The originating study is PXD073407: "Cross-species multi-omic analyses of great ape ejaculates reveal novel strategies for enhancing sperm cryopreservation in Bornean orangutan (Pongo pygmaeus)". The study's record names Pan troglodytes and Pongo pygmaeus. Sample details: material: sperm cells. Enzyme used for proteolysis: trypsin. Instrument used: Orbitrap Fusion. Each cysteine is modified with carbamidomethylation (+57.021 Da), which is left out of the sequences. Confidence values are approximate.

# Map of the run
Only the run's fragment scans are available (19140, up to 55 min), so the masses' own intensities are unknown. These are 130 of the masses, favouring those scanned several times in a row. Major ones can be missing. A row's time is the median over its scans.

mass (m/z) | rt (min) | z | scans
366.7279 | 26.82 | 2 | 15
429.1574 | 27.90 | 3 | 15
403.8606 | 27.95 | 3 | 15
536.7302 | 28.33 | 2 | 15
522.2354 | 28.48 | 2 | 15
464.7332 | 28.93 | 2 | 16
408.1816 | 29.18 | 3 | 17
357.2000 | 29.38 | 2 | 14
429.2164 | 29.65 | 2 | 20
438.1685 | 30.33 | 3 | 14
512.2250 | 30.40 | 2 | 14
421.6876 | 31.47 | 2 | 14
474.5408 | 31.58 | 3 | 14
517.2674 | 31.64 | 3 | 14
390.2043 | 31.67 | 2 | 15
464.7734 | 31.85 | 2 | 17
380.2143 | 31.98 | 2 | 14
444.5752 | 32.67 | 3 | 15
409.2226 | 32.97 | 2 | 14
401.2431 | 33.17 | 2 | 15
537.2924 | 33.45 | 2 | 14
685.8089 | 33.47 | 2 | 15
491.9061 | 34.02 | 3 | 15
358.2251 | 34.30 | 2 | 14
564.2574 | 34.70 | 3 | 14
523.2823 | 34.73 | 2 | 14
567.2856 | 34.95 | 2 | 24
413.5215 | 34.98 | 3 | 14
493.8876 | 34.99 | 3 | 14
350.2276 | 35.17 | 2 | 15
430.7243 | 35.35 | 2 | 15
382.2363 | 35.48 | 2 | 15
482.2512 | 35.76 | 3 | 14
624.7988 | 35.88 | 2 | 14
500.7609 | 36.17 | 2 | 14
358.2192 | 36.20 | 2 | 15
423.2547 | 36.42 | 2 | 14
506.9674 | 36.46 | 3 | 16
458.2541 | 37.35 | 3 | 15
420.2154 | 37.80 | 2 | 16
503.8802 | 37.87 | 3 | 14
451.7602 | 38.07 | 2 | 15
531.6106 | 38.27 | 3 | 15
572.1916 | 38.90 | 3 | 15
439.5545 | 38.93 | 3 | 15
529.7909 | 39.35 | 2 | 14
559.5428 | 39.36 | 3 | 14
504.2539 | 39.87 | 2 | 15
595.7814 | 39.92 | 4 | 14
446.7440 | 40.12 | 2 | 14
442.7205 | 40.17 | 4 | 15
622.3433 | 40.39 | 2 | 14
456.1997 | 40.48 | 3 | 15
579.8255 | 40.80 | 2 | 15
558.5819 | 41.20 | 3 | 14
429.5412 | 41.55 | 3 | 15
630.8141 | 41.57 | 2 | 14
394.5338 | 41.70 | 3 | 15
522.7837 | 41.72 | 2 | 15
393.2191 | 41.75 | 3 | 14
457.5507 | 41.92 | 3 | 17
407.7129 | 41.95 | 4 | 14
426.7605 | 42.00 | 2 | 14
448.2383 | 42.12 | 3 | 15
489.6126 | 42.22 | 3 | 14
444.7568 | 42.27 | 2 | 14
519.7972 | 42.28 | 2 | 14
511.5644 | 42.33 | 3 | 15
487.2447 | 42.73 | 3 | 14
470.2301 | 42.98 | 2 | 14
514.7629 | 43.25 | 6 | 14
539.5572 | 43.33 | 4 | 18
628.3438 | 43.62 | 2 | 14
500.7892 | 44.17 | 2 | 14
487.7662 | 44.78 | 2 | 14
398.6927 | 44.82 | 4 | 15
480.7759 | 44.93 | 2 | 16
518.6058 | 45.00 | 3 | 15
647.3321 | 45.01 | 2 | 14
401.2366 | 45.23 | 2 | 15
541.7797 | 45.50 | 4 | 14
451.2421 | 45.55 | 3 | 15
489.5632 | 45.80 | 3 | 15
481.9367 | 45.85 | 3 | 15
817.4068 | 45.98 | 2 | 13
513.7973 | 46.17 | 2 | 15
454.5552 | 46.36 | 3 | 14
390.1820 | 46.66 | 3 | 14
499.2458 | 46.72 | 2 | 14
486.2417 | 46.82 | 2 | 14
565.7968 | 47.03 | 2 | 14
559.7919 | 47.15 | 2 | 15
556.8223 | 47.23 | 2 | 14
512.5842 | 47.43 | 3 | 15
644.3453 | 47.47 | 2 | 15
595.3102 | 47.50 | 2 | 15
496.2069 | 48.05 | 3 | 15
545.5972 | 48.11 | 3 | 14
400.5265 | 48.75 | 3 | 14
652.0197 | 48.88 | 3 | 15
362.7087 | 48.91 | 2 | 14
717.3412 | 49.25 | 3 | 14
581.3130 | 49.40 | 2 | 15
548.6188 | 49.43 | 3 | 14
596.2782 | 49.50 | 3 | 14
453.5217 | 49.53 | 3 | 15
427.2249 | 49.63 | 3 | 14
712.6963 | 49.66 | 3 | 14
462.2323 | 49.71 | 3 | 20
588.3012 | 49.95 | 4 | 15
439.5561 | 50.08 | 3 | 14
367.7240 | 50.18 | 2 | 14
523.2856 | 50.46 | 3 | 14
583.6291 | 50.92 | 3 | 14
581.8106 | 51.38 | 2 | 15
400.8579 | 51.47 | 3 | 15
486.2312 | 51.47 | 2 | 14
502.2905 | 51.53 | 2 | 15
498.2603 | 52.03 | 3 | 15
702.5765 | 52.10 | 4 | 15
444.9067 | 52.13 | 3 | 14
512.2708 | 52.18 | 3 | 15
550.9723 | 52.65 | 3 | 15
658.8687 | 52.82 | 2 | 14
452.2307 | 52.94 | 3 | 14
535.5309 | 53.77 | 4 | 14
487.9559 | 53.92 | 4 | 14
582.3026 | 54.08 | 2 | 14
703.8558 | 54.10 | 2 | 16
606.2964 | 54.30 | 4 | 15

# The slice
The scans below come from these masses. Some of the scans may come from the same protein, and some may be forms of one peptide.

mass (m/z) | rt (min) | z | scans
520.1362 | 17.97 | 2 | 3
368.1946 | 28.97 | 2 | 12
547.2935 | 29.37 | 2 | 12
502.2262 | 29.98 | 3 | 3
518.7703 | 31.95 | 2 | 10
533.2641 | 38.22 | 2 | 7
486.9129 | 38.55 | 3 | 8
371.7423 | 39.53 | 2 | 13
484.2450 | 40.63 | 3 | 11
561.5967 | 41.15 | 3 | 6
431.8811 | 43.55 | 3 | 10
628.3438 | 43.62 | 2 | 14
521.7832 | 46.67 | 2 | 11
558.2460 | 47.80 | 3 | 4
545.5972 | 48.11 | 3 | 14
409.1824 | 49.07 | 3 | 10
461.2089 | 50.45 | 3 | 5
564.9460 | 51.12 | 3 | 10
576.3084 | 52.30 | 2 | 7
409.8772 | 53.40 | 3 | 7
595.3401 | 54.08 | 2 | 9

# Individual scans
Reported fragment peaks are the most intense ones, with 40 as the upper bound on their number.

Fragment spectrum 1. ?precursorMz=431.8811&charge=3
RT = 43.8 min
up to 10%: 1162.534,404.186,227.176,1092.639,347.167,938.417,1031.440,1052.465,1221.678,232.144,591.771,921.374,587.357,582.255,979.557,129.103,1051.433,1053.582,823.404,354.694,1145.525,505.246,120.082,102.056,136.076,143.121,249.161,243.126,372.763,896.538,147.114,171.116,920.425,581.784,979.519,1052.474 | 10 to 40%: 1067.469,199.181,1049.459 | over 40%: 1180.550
Proposed sequence: ILEDNSIPQVK with a calcium ion in place of two protons (+37.947 Da) (unlocalised) [very low]
Protein: Pyruvate dehydrogenase E1 component subunit beta (PDHB, G2HF91), if the peptide is right
Labelled peaks:
102.06 → Imm-E
129.10 → y1-H2O
147.11 → y1
199.18 → a2
227.18 → b2
581.78 → y10-H2O^2
920.43 → y8-H2O
938.42 → y8
1031.44 → b9-NH3
1049.46 → y9-H2O
1067.47 → y9
1162.53 → y10-H2O
1180.55 → y10

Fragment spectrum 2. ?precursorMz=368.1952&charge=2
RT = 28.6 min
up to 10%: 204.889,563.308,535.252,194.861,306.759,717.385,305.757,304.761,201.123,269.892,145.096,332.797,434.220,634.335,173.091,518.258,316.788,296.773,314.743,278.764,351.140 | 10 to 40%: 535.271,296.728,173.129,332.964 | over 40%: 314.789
Proposed sequence: TASELSK [high]
Protein: Outer dense fiber protein 2 (G2HJV1)
Labelled peaks:
145.10 → a2
173.09 → b2
563.31 → y5
634.34 → y6

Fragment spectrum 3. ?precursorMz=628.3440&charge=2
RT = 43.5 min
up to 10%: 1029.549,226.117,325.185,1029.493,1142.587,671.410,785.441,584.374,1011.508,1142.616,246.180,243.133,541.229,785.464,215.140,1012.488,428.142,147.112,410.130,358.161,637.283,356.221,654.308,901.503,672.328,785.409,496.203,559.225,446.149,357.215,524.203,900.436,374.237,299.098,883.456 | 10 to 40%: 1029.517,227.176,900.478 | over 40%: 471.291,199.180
Proposed sequence: ILEDNSIPQVK [very high]
Protein: Pyruvate dehydrogenase E1 component subunit beta (PDHB, G2HF91)
Labelled peaks:
147.11 → y1
199.18 → a2
215.14 → internal LE-CO
226.12 → internal PQ
227.18 → b2
243.13 → internal LE
246.18 → y2
325.19 → internal PQV
356.22 → b3
357.22 → y3-NH3
358.16 → internal LED
374.24 → y3
446.15 → internal EDNS
471.29 → y4
584.37 → y5
654.31 → b6-H2O
671.41 → y6
672.33 → b6
785.41 → b7
785.44 → y7
883.46 → y8-NH3
900.48 → y8
1011.51 → y9-H2O
1012.49 → y9-NH3
1029.52 → y9
1142.62 → y10

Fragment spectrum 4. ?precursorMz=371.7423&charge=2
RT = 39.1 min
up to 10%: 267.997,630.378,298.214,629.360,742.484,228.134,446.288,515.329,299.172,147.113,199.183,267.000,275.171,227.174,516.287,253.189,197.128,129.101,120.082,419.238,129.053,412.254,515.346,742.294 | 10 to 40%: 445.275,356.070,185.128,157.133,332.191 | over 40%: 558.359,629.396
Proposed sequence: LAILGGAK [very high]
Protein: Phosphoglycerate kinase (CK820_G0007374, A0A2J8P0U4)
Labelled peaks:
129.10 → y1-H2O
147.11 → y1
157.13 → a2
185.13 → b2
227.17 → internal IL
228.13 → internal LGG
275.17 → y3
298.21 → b3
299.17 → internal LGGA
332.19 → y4
445.28 → y5
558.36 → y6
629.40 → y7
742.48 → prec

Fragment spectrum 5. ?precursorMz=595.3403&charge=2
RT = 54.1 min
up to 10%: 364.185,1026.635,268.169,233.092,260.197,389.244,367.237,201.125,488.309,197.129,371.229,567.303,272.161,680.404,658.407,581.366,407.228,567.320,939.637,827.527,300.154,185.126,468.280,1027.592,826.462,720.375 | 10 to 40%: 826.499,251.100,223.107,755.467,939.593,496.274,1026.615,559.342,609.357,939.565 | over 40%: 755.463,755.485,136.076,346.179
Proposed sequence: YSLAPVAVELK [very high]
Protein: Phosphoglycerate kinase (CK820_G0007374, A0A2J8P0U4)
Labelled peaks:
136.08 → Imm-Y
197.13 → internal PV
223.11 → a2
233.09 → b2-H2O
251.10 → b2
260.20 → y2
272.16 → internal SLA
300.15 → internal AVE
346.18 → b3-H2O
364.19 → b3
371.23 → y3-H2O
389.24 → y3
488.31 → y4
496.27 → internal PVAVE
559.34 → y5
609.36 → internal PVAVEL
658.41 → y6
755.47 → y7
826.50 → y8
939.59 → y9
1026.62 → y10

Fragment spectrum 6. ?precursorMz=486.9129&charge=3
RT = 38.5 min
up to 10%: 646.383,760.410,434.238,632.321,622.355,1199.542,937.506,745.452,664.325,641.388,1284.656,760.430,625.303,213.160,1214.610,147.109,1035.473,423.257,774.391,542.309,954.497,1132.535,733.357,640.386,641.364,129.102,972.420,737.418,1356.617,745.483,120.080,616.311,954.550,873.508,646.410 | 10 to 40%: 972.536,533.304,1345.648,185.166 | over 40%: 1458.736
Proposed sequence: LNQAHLEVQQLK, carrying a calcium ion in place of two protons (+37.947 Da) at an undetermined site [low]
Protein: Outer dense fiber protein 2 (G2HJV1), if the peptide is right
Labelled peaks:
129.10 → y1-H2O
616.31 → y10^2
664.33 → y11-H2O^2
1199.54 → b10
1345.65 → y11
1458.74 → prec

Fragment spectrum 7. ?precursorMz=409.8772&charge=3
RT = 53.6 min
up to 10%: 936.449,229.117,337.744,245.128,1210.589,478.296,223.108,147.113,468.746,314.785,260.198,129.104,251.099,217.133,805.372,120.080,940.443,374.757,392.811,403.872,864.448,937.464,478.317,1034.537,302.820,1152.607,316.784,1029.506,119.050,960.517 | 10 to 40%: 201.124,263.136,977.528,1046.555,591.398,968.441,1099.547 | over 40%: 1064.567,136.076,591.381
Relative to scan 5, this peptide measures about 37.94 Da heavier. The peaks in common include scan 5's b2 and y2. Shifted by that mass: scan 5's y8 to 864.45, y9 to 977.53, y10 to 1064.57.
Proposed sequence: YSLAPVAVELK with a calcium ion in place of two protons (+37.947 Da); the site is not settled [moderate]
Protein: Phosphoglycerate kinase (CK820_G0007374, A0A2J8P0U4), if the peptide is right
Labelled peaks:
129.10 → y1-H2O
136.08 → Imm-Y
147.11 → y1
201.12 → internal SL
223.11 → a2
251.10 → b2
260.20 → y2
403.87 → prec-H2O^3
864.45 → y8
940.44 → a9
960.52 → y9-NH3
968.44 → b9
977.53 → y9
1046.56 → y10-H2O
1064.57 → y10

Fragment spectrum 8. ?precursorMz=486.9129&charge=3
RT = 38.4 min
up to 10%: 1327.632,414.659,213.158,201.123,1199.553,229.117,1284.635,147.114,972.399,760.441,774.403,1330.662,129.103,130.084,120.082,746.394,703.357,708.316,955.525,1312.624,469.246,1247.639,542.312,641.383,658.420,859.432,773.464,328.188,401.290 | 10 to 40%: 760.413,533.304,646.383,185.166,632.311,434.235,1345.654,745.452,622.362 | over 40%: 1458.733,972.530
Proposed sequence: unidentified

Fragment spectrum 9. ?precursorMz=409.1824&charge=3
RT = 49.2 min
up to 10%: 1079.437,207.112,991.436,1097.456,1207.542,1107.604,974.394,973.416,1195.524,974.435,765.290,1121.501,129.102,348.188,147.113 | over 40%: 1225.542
Proposed sequence: SFLYSELSNK, carrying a calcium ion in place of two protons (+37.947 Da) at an undetermined site [low]
Protein: AKAP4 isoform 1 (CK820_G0047716, A0A2J8JH75), if the peptide is right
Labelled peaks:
129.10 → y1-H2O
147.11 → y1
207.11 → a2
348.19 → b3
765.29 → b6
973.42 → y8-H2O
991.44 → y8
1079.44 → b9
1121.50 → y9-NH3
1225.54 → prec

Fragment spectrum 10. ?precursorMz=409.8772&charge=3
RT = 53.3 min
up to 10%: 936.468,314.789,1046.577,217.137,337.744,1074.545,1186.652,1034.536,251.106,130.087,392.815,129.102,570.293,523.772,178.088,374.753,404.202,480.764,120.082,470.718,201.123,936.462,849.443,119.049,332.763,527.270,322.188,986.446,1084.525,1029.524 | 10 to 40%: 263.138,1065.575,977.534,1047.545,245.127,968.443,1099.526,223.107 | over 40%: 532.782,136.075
Proposed sequence: none found

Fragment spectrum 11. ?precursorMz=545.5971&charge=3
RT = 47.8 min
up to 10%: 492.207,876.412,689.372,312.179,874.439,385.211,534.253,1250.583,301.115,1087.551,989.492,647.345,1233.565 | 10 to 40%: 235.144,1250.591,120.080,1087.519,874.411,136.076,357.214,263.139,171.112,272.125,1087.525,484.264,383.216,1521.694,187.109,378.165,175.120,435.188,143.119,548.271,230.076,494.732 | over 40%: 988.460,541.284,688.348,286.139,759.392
Proposed sequence: LGDVYVNDAFGTAHR [very high]
Protein: Phosphoglycerate kinase (CK820_G0007374, A0A2J8P0U4)
Labelled peaks:
120.08 → Imm-F
136.08 → Imm-Y
143.12 → a2
171.11 → b2
175.12 → y1
230.08 → internal ND
235.14 → internal VY-CO
263.14 → internal VY
272.13 → internal GDV
286.14 → b3
301.12 → internal NDA
312.18 → y2
357.21 → a4
378.17 → internal DVY
383.22 → y3
385.21 → b4
435.19 → internal GDVY
484.26 → y4
492.21 → internal YVND
494.73 → y9^2
541.28 → y5
548.27 → b5
647.35 → b6
688.35 → y6
759.39 → y7
874.41 → y8
876.41 → b8
988.46 → y9
1087.53 → y10
1233.57 → y11-NH3
1250.59 → y11
1521.69 → y14

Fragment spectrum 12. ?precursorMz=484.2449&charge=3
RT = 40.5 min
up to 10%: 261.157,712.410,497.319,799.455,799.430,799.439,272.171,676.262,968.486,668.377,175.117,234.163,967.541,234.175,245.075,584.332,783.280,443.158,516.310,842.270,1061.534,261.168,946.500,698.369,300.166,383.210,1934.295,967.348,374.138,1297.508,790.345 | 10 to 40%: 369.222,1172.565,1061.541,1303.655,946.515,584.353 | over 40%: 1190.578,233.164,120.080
Proposed sequence: FIEDFSQSKPPR [very high]
Protein: Ciliary microtubule inner protein 2A (CIMIP2A, H2R0T3)
Labelled peaks:
120.08 → Imm-F
175.12 → y1
233.16 → a2
245.08 → internal ED
261.16 → b2
272.17 → y2
369.22 → y3
497.32 → y4
584.35 → y5
712.41 → y6
799.44 → y7
946.52 → y8
1061.53 → y9
1172.57 → y10-H2O
1190.58 → y10
1303.66 → y11

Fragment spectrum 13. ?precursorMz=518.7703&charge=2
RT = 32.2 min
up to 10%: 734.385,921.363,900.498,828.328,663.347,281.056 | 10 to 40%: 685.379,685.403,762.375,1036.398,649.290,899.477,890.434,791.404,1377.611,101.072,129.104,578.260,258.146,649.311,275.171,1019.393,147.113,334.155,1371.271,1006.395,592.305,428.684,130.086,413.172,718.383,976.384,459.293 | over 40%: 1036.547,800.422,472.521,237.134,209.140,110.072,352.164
Proposed sequence: HVDPEALQK [very high]
Protein: Sperm microtubule inner protein 6 (SPMIP6, A0A2I3RIL6)
Labelled peaks:
101.07 → Imm-Q
110.07 → Imm-H
129.10 → y1-H2O
130.09 → y1-NH3
147.11 → y1
209.14 → a2
237.13 → b2
258.15 → y2-NH3
275.17 → y2
334.16 → b3-H2O
352.16 → b3
459.29 → y4
578.26 → b5
649.29 → b6
685.38 → y6
734.39 → a7
762.38 → b7
800.42 → y7
890.43 → b8
899.48 → y8
1036.55 → prec

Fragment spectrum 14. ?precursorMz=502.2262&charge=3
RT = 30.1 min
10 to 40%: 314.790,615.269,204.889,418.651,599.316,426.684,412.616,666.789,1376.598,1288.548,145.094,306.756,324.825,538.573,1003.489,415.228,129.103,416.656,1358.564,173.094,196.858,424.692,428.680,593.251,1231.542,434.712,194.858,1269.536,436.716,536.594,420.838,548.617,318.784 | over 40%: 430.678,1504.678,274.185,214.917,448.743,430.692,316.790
Proposed sequence: unknown

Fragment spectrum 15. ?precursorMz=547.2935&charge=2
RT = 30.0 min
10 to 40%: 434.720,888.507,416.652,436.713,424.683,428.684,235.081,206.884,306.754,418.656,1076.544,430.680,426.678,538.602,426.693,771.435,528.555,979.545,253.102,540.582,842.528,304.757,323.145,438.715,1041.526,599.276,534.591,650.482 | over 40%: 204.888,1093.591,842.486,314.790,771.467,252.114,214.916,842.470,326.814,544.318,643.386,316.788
Proposed sequence: NHAQVVAQAR [very high]
Protein: Phosphoglycerate kinase (CK820_G0007374, A0A2J8P0U4)
Labelled peaks:
235.08 → b2-NH3
323.15 → b3
544.32 → y5
643.39 → y6
771.44 → y7
842.49 → y8
979.55 → y9

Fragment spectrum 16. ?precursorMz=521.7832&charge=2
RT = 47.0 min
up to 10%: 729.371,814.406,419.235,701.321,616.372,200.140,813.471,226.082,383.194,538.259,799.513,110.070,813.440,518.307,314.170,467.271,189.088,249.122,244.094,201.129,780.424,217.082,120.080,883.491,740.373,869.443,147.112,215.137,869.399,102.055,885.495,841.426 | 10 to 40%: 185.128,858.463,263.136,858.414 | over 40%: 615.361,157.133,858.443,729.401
Proposed sequence: ALENPVRPF [very high]
Protein: Phosphoglycerate kinase (CK820_G0007374, A0A2J8P0U4)
Labelled peaks:
102.06 → Imm-E
120.08 → Imm-F
157.13 → a2
185.13 → b2
263.14 → y2
314.17 → b3
419.24 → y3
467.27 → internal NPVR
518.31 → y4
615.36 → y5
729.40 → y6
780.42 → b7
841.43 → y7-NH3
858.44 → y7

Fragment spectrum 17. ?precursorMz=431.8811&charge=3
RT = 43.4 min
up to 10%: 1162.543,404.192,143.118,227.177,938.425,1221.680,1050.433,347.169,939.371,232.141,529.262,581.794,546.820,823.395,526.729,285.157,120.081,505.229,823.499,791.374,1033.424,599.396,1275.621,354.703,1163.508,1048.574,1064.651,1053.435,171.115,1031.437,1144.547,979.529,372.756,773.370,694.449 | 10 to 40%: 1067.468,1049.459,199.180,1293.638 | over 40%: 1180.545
Proposed sequence: none found

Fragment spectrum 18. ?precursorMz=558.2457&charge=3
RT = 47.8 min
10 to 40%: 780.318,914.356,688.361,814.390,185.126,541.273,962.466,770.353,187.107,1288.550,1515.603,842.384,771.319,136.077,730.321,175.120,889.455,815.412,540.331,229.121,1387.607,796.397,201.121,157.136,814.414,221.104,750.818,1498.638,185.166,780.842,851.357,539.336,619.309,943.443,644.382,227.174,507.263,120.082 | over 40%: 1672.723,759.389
Compared with scan 11, this peptide measures about 37.95 Da heavier. Recurring here: scan 11's y1, y5, y6 and y7. Moved by the same mass: scan 11's b8 to 914.36, y11 to 1288.55.
Proposed sequence: LGDVYVNDAFGTAHR, carrying a calcium ion in place of two protons (+37.947 Da) at an undetermined site [high]
Protein: Phosphoglycerate kinase (CK820_G0007374, A0A2J8P0U4)
Labelled peaks:
120.08 → Imm-F
136.08 → Imm-Y
175.12 → y1
541.27 → y5
688.36 → y6
759.39 → y7
771.32 → y14-H2O^2
780.32 → y14^2
914.36 → b8
1288.55 → y11
1387.61 → y12
1498.64 → b14

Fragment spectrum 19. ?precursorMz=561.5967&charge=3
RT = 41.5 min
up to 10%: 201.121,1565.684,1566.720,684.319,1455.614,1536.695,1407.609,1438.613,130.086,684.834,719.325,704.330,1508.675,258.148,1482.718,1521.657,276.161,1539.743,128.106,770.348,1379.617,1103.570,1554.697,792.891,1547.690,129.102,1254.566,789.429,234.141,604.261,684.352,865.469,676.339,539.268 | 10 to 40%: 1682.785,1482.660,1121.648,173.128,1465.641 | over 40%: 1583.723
Proposed sequence: unassigned

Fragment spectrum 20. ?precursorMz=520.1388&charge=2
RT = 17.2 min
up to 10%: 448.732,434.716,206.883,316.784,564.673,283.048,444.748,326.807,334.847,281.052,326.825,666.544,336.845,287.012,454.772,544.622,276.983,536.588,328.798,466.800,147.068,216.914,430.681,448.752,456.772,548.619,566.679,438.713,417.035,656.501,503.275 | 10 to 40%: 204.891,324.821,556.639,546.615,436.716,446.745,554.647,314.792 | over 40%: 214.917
Proposed sequence: none found

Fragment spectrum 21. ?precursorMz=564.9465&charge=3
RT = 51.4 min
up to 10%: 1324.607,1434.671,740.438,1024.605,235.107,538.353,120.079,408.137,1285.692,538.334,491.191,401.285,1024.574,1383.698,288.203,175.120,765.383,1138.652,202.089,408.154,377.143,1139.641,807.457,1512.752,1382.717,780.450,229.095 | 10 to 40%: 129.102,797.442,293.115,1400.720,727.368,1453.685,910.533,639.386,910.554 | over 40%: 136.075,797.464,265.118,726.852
Proposed sequence: YEDFNNLGTTHLLR [very high]
Protein: Cytochrome b-c1 complex subunit 2, mitochondrial (UQCRC2, G2HJF6)
Labelled peaks:
120.08 → Imm-F
136.08 → Imm-Y
175.12 → y1
229.10 → internal NN
265.12 → a2
288.20 → y2
293.12 → b2
377.14 → internal DFN
401.29 → y3
408.14 → b3
491.19 → internal DFNN
538.35 → y4
639.39 → y5
740.44 → y6
765.38 → y13^2
780.45 → y7-NH3
797.46 → y7
910.55 → y8
1024.61 → y9
1138.65 → y10
1285.69 → y11
1382.72 → y12-H2O
1383.70 → y12-NH3
1400.72 → y12
1512.75 → y13-NH3

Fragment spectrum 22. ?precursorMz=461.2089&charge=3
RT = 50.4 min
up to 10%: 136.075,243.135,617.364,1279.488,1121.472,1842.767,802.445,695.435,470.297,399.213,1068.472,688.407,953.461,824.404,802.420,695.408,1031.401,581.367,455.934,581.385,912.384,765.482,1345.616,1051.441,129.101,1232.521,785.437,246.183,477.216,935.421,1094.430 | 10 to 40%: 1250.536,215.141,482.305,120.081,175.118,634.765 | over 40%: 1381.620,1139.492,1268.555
Proposed sequence: LEADEVAAQLER, carrying a calcium ion in place of two protons (+37.947 Da) at an undetermined site [high]
Protein: Outer dense fiber protein 2 (G2HJV1)
Labelled peaks:
175.12 → y1
215.14 → a2
243.14 → b2
477.22 → y8^2
634.77 → y11^2
824.40 → y7
935.42 → y8-H2O
1051.44 → y9-NH3
1068.47 → y9
1121.47 → y10-H2O
1139.49 → y10
1250.54 → y11-H2O
1268.56 → y11
1381.62 → prec

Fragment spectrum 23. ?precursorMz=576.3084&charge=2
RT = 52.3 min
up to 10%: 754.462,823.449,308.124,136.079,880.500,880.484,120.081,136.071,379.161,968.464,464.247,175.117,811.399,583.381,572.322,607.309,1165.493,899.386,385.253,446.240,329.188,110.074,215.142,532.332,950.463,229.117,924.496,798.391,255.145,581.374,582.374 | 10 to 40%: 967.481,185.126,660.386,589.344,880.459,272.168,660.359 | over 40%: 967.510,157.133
Proposed sequence: AISGYAGFIPR [very high]
Protein: Ciliary microtubule inner protein 2A (CIMIP2A, H2R0T3)
Labelled peaks:
120.08 → Imm-F
136.08 → Imm-Y
157.13 → a2
175.12 → y1
185.13 → b2
255.15 → y2-NH3
272.17 → y2
308.12 → internal SGY
329.19 → b4
379.16 → internal SGYA
385.25 → y3
532.33 → y4
572.32 → y5-NH3
589.34 → y5
660.39 → y6
823.45 → y7
880.46 → b9
950.46 → y9-NH3
967.51 → y9

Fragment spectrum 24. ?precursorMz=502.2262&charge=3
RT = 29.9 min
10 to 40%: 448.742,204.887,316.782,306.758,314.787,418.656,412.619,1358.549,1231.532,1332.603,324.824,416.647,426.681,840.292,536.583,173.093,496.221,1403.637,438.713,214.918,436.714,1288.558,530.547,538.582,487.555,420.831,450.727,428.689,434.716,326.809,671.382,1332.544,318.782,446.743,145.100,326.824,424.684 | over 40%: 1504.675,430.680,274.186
Proposed sequence: TATPQQAQEVHEK with a potassium ion in place of a proton (+37.956 Da) (unlocalised) [low]
Protein: Triosephosphate isomerase (TPI1, P60175), if the peptide is right
Labelled peaks:
145.10 → a2
173.09 → b2
496.22 → prec-H2O^3
1332.60 → y11
1403.64 → y12

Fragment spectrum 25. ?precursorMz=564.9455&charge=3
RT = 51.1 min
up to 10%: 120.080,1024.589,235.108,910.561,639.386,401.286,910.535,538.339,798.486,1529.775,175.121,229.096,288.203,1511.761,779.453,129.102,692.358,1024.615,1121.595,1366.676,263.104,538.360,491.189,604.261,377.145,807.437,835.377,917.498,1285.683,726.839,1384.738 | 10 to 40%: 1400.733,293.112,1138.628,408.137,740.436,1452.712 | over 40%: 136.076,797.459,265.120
Same precursor as scan 21 and at about the same time. Shared peaks include scan 21's y5, y6, y7, y8, y9, y10, y11 and y12.
Proposed sequence: YEDFNNLGTTHLLR [very high]
Protein: Cytochrome b-c1 complex subunit 2, mitochondrial (UQCRC2, G2HJF6)
Labelled peaks:
120.08 → Imm-F
136.08 → Imm-Y
175.12 → y1
235.11 → internal DF-CO
263.10 → internal DF
265.12 → a2
288.20 → y2
293.11 → b2
377.15 → internal DFN
401.29 → y3
408.14 → b3
491.19 → internal DFNN
538.34 → y4
639.39 → y5
692.36 → y12-NH3^2
740.44 → y6
779.45 → y7-H2O
797.46 → y7
910.54 → y8
1024.59 → y9
1121.60 → y10-NH3
1138.63 → y10
1285.68 → y11
1400.73 → y12
1511.76 → y13-H2O
1529.78 → y13

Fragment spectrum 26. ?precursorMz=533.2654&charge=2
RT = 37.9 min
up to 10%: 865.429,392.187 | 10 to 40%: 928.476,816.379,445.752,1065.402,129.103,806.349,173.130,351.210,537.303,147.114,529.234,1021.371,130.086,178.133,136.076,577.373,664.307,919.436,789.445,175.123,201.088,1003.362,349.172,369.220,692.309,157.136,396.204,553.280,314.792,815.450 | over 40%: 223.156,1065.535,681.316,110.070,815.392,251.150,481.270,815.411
Proposed sequence: HIYDYNLK [very high]
Protein: Actin related protein M1 (ACTRT3, H2QNP8)
Labelled peaks:
110.07 → Imm-H
129.10 → y1-H2O
130.09 → y1-NH3
136.08 → Imm-Y
147.11 → y1
223.16 → a2
251.15 → b2
396.20 → b3-H2O
529.23 → b4
537.30 → y4
664.31 → a5
692.31 → b5
806.35 → b6
815.39 → y6
919.44 → b7
928.48 → y7
1065.54 → prec

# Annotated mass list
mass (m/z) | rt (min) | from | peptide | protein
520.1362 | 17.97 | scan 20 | no label | -
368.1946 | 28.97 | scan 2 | TASELSK | Outer dense fiber protein 2 (G2HJV1)
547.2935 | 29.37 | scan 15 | NHAQVVAQAR | Phosphoglycerate kinase (A0A2J8P0U4)
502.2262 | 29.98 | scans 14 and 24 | TATPQQAQEVHEK with a potassium ion in place of a proton (+37.956 Da); the site is not settled (only a guess) | TPI1, if the peptide is right
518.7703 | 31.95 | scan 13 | HVDPEALQK | SPMIP6
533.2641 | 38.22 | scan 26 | HIYDYNLK | ACTRT3
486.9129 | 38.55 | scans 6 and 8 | LNQAHLEVQQLK + a calcium ion in place of two protons (+37.947 Da) (site open) (only a guess) | Outer dense fiber protein 2 (G2HJV1), if the peptide is right
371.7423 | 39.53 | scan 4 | LAILGGAK | Phosphoglycerate kinase (A0A2J8P0U4)
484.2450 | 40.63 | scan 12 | FIEDFSQSKPPR | CIMIP2A
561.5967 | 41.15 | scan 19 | no label | -
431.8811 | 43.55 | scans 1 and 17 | ILEDNSIPQVK with a calcium ion in place of two protons (+37.947 Da) (unlocalised) (only a guess) | PDHB, if the peptide is right
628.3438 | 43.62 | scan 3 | ILEDNSIPQVK | PDHB
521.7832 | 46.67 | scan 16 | ALENPVRPF | Phosphoglycerate kinase (A0A2J8P0U4)
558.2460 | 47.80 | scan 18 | LGDVYVNDAFGTAHR and a calcium ion in place of two protons (+37.947 Da), position not fixed by the fragments | Phosphoglycerate kinase (A0A2J8P0U4)
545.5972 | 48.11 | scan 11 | LGDVYVNDAFGTAHR | Phosphoglycerate kinase (A0A2J8P0U4)
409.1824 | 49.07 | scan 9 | SFLYSELSNK plus a calcium ion in place of two protons (+37.947 Da), site not determined (only a guess) | AKAP4 isoform 1 (A0A2J8JH75), if the peptide is right
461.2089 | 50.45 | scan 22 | LEADEVAAQLER + a calcium ion in place of two protons (+37.947 Da) (site open) | Outer dense fiber protein 2 (G2HJV1)
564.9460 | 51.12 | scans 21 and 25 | YEDFNNLGTTHLLR | UQCRC2
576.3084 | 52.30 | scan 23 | AISGYAGFIPR | CIMIP2A
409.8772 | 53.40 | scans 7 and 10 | YSLAPVAVELK plus a calcium ion in place of two protons (+37.947 Da), site not determined (uncertain) | Phosphoglycerate kinase (A0A2J8P0U4), if the peptide is right
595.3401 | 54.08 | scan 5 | YSLAPVAVELK | Phosphoglycerate kinase (A0A2J8P0U4)

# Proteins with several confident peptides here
- Scans 2 and 22: 2 peptides of Outer dense fiber protein 2 (G2HJV1). These scans cover residues 315-321 and 536-547 of its 638 residues. Scan 6 may belong here too.
- Scans 4, 5, 11, 15, 16 and 18: 5 peptides of Phosphoglycerate kinase (CK820_G0007374, A0A2J8P0U4). These scans cover residues 76-86, 157-171, 200-216 and 323-332 of its 417 residues. Scan 7 may belong here too.
- Scans 12 and 23: 2 peptides of Ciliary microtubule inner protein 2A (CIMIP2A, H2R0T3). These scans cover residues 64-75 and 214-224 of its 316 residues.